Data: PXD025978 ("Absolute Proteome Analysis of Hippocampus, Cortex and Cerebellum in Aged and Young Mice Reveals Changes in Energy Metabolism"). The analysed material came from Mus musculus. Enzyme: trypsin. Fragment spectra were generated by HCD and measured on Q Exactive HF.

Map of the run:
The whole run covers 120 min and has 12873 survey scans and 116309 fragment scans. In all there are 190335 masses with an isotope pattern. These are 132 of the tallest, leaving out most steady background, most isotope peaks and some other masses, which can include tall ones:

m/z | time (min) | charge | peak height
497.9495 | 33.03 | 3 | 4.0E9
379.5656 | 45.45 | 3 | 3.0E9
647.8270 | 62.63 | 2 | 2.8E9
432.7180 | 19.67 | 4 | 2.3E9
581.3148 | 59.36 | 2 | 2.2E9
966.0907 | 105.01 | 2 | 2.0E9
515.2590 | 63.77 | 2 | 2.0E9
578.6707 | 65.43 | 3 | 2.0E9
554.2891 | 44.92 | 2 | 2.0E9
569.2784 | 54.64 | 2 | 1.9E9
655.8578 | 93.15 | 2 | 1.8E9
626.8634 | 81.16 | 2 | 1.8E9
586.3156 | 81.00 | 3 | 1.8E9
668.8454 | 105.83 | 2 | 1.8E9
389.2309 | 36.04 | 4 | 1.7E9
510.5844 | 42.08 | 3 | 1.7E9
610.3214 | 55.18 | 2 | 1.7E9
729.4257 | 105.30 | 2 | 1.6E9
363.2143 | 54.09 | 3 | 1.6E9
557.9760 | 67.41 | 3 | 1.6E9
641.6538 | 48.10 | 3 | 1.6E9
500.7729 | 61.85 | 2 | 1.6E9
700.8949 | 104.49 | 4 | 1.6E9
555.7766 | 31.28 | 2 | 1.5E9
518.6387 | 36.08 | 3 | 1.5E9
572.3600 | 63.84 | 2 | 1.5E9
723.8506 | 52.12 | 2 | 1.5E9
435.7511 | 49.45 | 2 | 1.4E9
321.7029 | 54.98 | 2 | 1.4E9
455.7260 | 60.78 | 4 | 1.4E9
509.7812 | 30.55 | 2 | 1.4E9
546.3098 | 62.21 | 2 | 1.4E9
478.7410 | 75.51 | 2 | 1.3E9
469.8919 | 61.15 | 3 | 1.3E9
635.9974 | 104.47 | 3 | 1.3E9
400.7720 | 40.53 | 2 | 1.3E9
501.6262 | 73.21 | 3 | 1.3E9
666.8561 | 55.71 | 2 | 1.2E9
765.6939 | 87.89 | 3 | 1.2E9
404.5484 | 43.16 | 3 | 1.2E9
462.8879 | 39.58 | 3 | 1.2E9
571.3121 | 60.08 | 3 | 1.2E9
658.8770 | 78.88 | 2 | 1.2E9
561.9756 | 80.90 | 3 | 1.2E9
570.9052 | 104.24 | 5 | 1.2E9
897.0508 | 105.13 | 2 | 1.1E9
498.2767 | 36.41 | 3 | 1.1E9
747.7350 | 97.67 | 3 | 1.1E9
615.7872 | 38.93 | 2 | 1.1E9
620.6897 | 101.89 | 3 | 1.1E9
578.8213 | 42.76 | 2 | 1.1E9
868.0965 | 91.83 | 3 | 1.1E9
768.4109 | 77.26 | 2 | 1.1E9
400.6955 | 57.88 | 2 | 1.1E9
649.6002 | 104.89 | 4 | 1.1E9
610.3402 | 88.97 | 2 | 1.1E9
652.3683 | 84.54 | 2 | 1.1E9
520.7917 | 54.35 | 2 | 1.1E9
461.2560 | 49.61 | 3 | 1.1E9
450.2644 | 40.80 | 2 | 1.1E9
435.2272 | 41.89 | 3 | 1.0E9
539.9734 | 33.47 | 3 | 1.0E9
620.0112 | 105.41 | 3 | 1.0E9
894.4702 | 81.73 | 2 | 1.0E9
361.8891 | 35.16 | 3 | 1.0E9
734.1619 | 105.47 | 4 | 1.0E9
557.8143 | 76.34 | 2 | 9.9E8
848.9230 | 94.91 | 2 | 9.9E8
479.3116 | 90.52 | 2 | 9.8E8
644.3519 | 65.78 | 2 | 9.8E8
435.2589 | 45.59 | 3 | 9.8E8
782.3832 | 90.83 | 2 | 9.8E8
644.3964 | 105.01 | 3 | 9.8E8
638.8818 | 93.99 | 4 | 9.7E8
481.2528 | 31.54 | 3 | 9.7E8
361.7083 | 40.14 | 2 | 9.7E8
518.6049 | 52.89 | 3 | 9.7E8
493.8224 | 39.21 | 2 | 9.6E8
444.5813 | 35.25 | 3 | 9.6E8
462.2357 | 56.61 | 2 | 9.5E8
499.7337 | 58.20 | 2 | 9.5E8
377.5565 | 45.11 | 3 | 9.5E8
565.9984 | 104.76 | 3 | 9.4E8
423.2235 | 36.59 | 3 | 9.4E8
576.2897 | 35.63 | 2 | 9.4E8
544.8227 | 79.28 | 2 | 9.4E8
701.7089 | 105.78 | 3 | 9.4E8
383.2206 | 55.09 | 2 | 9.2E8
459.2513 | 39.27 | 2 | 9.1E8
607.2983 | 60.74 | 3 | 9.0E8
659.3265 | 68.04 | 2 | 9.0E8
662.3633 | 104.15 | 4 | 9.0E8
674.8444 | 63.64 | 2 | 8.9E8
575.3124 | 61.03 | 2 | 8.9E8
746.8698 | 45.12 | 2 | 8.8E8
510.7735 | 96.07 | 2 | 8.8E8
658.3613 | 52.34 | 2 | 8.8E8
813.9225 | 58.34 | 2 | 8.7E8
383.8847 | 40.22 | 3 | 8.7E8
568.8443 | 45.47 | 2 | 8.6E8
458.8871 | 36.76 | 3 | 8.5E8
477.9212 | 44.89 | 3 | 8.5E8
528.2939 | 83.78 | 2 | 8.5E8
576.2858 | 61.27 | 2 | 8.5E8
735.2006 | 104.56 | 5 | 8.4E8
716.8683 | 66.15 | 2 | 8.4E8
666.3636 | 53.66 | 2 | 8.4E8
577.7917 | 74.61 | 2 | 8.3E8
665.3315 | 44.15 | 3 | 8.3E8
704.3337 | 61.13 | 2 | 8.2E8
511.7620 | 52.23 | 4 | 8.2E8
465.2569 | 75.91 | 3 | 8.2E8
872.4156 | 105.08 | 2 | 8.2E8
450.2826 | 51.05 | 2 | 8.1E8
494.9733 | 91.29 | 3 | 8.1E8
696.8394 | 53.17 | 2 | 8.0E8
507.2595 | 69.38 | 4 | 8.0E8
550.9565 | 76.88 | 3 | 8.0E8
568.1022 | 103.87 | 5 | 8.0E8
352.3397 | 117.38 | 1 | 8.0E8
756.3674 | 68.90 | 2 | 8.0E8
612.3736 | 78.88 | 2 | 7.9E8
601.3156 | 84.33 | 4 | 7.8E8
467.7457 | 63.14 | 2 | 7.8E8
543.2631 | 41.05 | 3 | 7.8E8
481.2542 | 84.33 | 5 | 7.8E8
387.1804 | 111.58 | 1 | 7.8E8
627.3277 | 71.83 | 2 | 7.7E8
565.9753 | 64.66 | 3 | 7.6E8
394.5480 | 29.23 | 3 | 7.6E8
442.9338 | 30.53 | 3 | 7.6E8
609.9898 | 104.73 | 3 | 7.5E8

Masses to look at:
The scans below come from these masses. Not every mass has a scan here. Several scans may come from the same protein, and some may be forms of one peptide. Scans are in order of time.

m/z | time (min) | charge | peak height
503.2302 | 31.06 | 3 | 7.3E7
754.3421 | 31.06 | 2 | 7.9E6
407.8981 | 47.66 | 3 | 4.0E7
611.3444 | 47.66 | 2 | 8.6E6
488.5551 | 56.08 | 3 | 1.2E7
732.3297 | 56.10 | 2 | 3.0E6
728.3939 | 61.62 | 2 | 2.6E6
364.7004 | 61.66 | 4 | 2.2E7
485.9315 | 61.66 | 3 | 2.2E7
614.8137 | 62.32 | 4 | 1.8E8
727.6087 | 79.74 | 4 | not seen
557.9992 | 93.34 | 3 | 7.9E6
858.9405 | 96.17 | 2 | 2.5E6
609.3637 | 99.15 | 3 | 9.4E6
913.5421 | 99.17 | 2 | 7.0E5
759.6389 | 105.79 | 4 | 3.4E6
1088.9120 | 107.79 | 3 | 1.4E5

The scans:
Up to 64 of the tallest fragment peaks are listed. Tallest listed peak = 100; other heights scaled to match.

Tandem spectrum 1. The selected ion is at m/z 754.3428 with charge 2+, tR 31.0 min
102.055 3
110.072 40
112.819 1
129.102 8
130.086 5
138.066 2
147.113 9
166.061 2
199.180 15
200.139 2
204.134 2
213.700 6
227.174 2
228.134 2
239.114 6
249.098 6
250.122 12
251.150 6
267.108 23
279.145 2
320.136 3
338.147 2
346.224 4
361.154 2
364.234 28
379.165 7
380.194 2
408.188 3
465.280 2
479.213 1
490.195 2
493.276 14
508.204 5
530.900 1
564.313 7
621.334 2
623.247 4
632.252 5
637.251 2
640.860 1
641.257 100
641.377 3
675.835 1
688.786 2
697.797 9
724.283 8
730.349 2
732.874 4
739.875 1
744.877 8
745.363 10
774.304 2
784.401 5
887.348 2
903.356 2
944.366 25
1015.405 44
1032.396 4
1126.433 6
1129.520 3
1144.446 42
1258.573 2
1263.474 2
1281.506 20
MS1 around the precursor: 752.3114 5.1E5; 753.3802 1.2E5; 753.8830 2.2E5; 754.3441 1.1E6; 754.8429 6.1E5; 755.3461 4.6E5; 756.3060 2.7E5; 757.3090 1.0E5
Peptide: IIHEAGYSEEECK
Reliability: firm
From: Guanine nucleotide-binding protein G(i) subunit alpha-1 (Gnai1, B2RSH2)
Marked peaks:
102.055	imm. E
110.072	imm. H
129.102	y1-H2O
130.086	y1-NH3
147.113	y1
199.180	a2
227.174	b2
239.114	internal HE-CO
249.098	internal HE-H2O
250.122	y2
251.150	internal IH
267.108	internal HE
320.136	internal HEA-H2O
338.147	internal HEA
346.224	b3-H2O
361.154	y3-H2O
364.234	b3
379.165	y3
380.194	internal IHE
465.280	a4
490.195	y4-H2O
493.276	b4
508.204	y4
564.313	b5
621.334	b6
632.252	y11-H2O^2
637.251	y5
641.257	y11^2
688.786	y12-H2O^2
697.797	y12^2
724.283	y6
784.401	b7
887.348	y7
944.366	y8
1015.405	y9
1126.433	y10-H2O
1129.520	b10
1144.446	y10
1258.573	b11
1281.506	y11

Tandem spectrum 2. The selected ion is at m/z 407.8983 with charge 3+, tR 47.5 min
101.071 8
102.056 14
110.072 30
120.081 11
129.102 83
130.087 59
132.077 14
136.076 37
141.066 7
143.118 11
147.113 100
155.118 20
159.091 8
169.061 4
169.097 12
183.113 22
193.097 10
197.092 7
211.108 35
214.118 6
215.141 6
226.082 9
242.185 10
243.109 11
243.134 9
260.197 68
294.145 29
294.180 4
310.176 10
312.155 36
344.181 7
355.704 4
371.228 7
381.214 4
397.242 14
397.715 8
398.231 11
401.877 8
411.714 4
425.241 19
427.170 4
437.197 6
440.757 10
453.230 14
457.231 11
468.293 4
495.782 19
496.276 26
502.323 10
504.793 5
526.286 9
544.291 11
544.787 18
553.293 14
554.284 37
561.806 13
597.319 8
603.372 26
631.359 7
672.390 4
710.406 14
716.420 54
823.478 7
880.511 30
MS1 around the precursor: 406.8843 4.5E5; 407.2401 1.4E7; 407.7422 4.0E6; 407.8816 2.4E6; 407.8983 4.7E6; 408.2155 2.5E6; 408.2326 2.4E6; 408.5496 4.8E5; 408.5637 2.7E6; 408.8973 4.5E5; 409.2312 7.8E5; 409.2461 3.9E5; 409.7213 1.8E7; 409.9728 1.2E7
Peptide: VNQGLIRMYK
Reliability: firm
From: Serine/threonine-protein phosphatase 2A activator (Ptpa, P58389)
Marked peaks:
101.071	imm. Q
129.102	y1-H2O
130.087	y1-NH3
136.076	imm. Y
147.113	y1
197.092	b2-NH3
214.118	b2
310.176	y2
355.704	y5^2
440.757	y7^2
496.276	y8-NH3^2
504.793	y8^2
553.293	y9-NH3^2
561.806	y9^2
597.319	y4
710.406	y5
823.478	y6
880.511	y7

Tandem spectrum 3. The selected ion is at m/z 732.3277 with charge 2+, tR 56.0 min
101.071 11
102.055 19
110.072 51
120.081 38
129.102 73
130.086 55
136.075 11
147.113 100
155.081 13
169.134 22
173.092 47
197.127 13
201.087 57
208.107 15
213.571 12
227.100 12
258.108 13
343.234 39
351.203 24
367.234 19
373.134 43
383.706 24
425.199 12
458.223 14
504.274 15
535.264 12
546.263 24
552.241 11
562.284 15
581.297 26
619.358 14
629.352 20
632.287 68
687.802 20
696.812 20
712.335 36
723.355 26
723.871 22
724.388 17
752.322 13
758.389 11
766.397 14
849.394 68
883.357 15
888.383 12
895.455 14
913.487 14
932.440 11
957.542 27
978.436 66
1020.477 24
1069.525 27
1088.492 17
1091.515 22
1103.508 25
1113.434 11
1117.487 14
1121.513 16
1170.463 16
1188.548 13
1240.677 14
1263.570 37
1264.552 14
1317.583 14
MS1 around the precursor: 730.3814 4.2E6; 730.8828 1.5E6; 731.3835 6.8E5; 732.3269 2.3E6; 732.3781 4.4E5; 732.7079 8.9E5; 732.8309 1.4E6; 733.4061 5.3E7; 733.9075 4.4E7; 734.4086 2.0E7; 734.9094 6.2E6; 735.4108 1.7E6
Peptide: AEGDIEHMTEGFK
Reliability: firm
From: Ataxin-10 (Atxn10, P28658)
Marked peaks:
102.055	imm. E
110.072	imm. H
120.081	imm. F
129.102	y1-H2O
130.086	y1-NH3
147.113	y1
173.092	a2
201.087	b2
258.108	b3
351.203	y3
373.134	b4
425.199	y7^2
546.263	y9^2
581.297	y5
632.287	y11^2
687.802	y12-H2O^2
696.812	y12^2
712.335	y6
752.322	b7
849.394	y7
883.357	b8
978.436	y8
1091.515	y9
1170.463	b11
1188.548	y10-H2O
1263.570	y11

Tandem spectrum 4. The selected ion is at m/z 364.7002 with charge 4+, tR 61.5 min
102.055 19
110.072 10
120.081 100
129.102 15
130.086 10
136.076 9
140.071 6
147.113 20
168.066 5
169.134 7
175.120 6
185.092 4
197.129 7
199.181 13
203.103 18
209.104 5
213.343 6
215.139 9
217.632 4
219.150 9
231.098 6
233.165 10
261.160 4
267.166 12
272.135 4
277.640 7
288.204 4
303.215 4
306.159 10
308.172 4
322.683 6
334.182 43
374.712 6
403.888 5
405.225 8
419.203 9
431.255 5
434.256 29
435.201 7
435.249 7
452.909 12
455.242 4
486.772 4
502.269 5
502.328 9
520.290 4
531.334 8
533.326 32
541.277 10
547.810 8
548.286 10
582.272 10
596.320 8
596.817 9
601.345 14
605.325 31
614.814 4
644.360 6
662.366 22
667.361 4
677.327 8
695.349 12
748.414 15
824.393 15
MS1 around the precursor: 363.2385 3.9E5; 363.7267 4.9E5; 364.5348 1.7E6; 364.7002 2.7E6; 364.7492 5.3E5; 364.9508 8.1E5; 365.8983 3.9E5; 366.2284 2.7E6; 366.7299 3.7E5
Peptide: VFDRYLEVMRK
Reliability: firm
From: Serine/threonine-protein phosphatase 2A activator (Ptpa, P58389)
Marked peaks:
102.055	imm. E
120.081	imm. F
129.102	y1-H2O
130.086	y1-NH3
136.076	imm. Y
147.113	y1
217.632	y3^2
219.150	a2
267.166	y4^2
272.135	internal DR
303.215	y2
322.683	y5-H2O^2
403.888	y9^3
419.203	internal FDR
434.256	y3
435.201	internal DRY
452.909	y10^3
533.326	y4
547.810	y8^2
548.286	internal DRYL
582.272	internal FDRY
596.320	y9-H2O^2
596.817	y9-NH3^2
605.325	y9^2
644.360	y5-H2O
662.366	y5

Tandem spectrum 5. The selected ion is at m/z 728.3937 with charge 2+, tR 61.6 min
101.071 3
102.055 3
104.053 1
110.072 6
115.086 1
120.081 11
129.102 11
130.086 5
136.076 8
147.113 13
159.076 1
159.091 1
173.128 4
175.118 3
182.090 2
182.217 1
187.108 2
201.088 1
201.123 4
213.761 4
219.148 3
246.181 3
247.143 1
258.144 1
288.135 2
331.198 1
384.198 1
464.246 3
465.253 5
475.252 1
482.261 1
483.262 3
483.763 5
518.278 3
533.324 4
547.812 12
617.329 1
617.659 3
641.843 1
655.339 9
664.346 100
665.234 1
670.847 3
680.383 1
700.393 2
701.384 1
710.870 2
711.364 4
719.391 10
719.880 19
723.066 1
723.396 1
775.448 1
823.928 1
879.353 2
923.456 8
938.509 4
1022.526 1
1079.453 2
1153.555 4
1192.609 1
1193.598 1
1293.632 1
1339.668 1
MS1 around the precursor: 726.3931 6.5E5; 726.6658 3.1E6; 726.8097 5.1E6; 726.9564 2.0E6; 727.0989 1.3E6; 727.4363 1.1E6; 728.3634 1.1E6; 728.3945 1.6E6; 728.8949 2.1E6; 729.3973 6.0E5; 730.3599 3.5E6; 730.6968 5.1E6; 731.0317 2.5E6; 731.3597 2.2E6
Same neutral mass as scan 4, at another charge and at about the same time. Shared peaks include scan 4's y1, y4 and y8^2.
Peptide: VFDRYLEVMRK
Reliability: firm
From: Serine/threonine-protein phosphatase 2A activator (Ptpa, P58389)
Marked peaks:
102.055	imm. E
104.053	imm. M
120.081	imm. F
129.102	y1-H2O
130.086	y1-NH3
136.076	imm. Y
147.113	y1
219.148	a2
247.143	b2
518.278	b4
533.324	y4
547.812	y8^2
655.339	b10^2
719.391	precursor-H2O^2
719.880	precursor-NH3^2
775.448	y6
923.456	b7
938.509	y7
1022.526	b8
1153.555	b9
1192.609	y9-NH3
1339.668	y10-NH3

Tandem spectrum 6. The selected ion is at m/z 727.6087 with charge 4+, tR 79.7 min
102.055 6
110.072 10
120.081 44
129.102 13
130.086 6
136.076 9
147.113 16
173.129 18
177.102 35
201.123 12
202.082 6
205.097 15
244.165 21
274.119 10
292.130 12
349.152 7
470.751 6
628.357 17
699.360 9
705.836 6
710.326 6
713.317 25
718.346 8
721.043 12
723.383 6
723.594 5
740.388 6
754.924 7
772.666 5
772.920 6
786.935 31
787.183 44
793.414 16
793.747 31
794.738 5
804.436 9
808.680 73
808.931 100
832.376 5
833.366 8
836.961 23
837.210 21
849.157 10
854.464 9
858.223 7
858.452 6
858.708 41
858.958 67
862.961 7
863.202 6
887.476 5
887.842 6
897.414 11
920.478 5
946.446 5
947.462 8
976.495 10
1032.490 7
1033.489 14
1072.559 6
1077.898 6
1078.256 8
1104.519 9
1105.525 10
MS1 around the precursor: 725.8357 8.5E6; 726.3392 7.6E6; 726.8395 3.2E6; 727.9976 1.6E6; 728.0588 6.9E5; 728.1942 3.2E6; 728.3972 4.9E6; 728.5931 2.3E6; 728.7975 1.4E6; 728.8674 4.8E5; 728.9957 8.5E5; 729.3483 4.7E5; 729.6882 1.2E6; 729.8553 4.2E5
Peptide: (+42.01)-AEGERQPPPDSSEETPPTTQNFIIPK
Reliability: speculative
From: Serine/threonine-protein phosphatase 2A activator (Ptpa, P58389), if the peptide is right
Marked peaks:
102.055	imm. E
120.081	imm. F
129.102	y1-H2O
130.086	y1-NH3
147.113	y1
244.165	y2
628.357	y11^2
713.317	b6

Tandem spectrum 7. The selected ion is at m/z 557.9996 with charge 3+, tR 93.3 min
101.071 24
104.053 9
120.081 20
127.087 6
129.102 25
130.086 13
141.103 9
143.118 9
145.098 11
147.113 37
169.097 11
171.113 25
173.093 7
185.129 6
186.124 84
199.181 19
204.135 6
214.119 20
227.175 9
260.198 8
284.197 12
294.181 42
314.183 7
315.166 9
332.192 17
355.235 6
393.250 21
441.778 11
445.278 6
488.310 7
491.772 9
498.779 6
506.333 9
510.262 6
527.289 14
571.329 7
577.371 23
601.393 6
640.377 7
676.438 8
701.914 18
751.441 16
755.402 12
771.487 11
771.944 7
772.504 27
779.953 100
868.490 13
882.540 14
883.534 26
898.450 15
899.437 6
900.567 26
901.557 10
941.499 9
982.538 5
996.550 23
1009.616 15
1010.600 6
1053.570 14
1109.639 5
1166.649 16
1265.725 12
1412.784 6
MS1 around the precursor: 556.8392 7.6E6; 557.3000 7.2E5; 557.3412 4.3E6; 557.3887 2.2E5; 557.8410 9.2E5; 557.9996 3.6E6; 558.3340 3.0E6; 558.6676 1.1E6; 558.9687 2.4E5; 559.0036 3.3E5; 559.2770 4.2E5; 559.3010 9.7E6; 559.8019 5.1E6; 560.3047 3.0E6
Peptide: IGVLRVDDQVAIVFK
Reliability: firm
From: Serine/threonine-protein phosphatase 2A activator (Ptpa, P58389)
Marked peaks:
101.071	imm. Q
120.081	imm. F
129.102	y1-H2O
130.086	y1-NH3
143.118	a2
147.113	y1
171.113	b2
185.129	internal AI
284.197	internal VAI
294.181	y2
393.250	y3
498.779	b9^2
506.333	y4
577.371	y5
640.377	b12^2
676.438	y6
701.914	y12^2
751.441	y13^2
779.953	y14^2
868.490	b8
996.550	b9
1166.649	b11

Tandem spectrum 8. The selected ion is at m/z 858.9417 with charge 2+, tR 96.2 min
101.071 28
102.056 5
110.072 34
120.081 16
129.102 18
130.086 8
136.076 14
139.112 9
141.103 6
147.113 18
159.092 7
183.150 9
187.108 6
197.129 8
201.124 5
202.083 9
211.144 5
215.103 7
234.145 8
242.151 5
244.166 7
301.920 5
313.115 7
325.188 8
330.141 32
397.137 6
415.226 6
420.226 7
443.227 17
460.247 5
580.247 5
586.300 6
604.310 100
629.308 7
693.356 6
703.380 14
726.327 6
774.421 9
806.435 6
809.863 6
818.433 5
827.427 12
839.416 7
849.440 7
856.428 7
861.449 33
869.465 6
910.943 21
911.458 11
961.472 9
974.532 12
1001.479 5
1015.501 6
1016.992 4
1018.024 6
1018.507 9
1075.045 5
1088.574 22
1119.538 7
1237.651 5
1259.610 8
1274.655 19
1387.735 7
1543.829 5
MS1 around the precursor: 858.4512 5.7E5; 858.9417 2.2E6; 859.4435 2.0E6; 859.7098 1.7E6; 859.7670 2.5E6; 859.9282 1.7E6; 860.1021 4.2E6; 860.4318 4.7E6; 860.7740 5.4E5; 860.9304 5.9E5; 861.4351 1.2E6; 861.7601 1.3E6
Peptide: SNQLWNISAVPSWSK
Reliability: firm
From: Serine/threonine-protein phosphatase 2A activator (Ptpa, P58389)
Marked peaks:
101.071	imm. Q
129.102	y1-H2O
130.086	y1-NH3
147.113	y1
159.092	imm. W
197.129	internal VP
201.124	internal IS
202.083	b2
234.145	y2
242.151	internal QL
313.115	b3-NH3
330.141	b3
420.226	y3
443.227	b4
586.300	y5-H2O
604.310	y5
629.308	b5
703.380	y6
726.327	b6-NH3
774.421	y7
856.428	b7
861.449	y8
974.532	y9
1088.574	y10
1274.655	y11
1387.735	y12

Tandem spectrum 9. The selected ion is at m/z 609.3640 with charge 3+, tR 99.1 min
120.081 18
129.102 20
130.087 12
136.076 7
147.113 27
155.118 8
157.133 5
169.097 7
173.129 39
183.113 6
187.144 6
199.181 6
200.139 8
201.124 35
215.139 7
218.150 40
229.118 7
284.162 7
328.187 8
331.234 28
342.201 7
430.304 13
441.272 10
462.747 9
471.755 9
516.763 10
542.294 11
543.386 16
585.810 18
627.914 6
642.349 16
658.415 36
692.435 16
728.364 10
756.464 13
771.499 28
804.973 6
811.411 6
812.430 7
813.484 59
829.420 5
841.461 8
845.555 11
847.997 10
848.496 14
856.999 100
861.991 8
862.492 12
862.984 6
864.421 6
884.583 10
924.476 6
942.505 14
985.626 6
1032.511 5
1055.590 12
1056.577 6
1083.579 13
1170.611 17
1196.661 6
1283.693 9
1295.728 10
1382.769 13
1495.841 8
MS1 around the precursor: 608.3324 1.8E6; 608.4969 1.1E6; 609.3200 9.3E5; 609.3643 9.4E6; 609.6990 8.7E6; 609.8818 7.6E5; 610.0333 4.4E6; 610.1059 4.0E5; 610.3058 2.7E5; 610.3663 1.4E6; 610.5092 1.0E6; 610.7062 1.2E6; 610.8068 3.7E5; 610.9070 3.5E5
Peptide: LSNQERITLLDIVIAK
Reliability: firm
From: Ataxin-10 (Atxn10, P28658)
Marked peaks:
129.102	y1-H2O
130.087	y1-NH3
147.113	y1
173.129	a2
183.113	b2-H2O
187.144	internal IT-CO
200.139	y2-H2O
201.124	b2
215.139	internal IT
218.150	y2
229.118	internal LD
328.187	internal DIV
331.234	y3
342.201	internal LLD
430.304	y4
441.272	internal LDIV
462.747	b8-H2O^2
471.755	b8^2
543.386	y5
627.914	y11^2
642.349	b11^2
658.415	y6
692.435	y12^2
728.364	b6
756.464	y13^2
771.499	y7
804.973	b14^2
813.484	y14^2
841.461	b7
847.997	y15-H2O^2
848.496	y15-NH3^2
856.999	y15^2
884.583	y8
942.505	b8
985.626	y9
1055.590	b9
1283.693	b11
1495.841	b13

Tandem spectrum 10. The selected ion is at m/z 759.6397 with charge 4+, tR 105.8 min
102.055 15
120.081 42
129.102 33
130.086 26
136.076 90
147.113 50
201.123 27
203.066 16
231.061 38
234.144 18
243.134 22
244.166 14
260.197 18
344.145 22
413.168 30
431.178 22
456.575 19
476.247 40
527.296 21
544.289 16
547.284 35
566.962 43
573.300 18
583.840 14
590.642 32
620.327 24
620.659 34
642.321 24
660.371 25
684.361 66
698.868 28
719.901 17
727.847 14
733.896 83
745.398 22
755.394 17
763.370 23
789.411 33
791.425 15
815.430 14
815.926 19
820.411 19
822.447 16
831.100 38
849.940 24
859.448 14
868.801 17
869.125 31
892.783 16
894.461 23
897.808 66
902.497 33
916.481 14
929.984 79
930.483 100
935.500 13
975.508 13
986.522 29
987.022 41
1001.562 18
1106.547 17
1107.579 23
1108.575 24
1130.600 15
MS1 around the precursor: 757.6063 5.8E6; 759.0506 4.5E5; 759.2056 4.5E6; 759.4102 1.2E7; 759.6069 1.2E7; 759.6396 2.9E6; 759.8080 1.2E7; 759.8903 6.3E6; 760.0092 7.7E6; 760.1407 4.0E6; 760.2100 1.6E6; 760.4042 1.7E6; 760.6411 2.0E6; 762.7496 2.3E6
Peptide: DDISIFVRHAELIANSFMDQCRNVLK isolated at M+1
Reliability: good
From: Ataxin-10 (Atxn10, P28658)
Marked peaks:
102.055	imm. E
120.081	imm. F
129.102	y1-H2O
130.086	y1-NH3
147.113	y1
203.066	a2
231.061	b2
260.197	y2
344.145	b3
413.168	b4-H2O
431.178	b4
642.321	b11^2
698.868	b12^2
727.847	y12^2
763.370	y13^2
831.100	y21^3
868.801	y22^3
897.808	y23^3
935.500	y24^3
975.508	y8
1106.547	y9

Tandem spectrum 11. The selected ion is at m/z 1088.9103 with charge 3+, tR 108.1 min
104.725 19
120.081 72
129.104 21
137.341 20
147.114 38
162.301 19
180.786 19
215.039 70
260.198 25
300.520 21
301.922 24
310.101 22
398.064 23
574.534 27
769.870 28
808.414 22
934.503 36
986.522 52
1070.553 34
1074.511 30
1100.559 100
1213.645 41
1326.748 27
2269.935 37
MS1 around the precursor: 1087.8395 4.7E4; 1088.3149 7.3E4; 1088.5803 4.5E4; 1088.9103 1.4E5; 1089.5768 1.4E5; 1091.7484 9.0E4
Peptide: not identified

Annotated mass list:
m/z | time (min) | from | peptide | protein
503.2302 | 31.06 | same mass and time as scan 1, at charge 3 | IIHEAGYSEEECK | Gnai1
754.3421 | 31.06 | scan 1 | IIHEAGYSEEECK | Gnai1
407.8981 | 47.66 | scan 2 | VNQGLIRMYK | Ptpa
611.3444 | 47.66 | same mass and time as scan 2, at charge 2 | VNQGLIRMYK | Ptpa
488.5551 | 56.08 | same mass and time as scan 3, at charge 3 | AEGDIEHMTEGFK | Atxn10
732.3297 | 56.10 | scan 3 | AEGDIEHMTEGFK | Atxn10
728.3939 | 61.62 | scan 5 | VFDRYLEVMRK | Ptpa
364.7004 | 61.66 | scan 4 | VFDRYLEVMRK | Ptpa
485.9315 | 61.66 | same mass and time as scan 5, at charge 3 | VFDRYLEVMRK | Ptpa
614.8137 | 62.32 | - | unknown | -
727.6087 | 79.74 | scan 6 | (+42.01)-AEGERQPPPDSSEETPPTTQNFIIPK (only a guess) | Ptpa, if the peptide is right
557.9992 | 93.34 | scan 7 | IGVLRVDDQVAIVFK | Ptpa
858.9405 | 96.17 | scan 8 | SNQLWNISAVPSWSK | Ptpa
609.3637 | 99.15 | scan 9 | LSNQERITLLDIVIAK | Atxn10
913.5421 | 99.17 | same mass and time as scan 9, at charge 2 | LSNQERITLLDIVIAK | Atxn10
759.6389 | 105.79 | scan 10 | DDISIFVRHAELIANSFMDQCRNVLK isolated at M+1 | Atxn10
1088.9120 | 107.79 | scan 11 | unknown | -

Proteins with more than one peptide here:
- Scans 2, 4, 5, 7 and 8: 4 peptides of Serine/threonine-protein phosphatase 2A activator (Ptpa, P58389). These scans cover residues 169-194 and 272-296 of its 323 residues. Scan 6 may belong here too.
- Scans 3, 9 and 10: 3 peptides of Ataxin-10 (Atxn10, P28658). These scans cover residues 238-253, 263-288 and 359-371 of its 475 residues.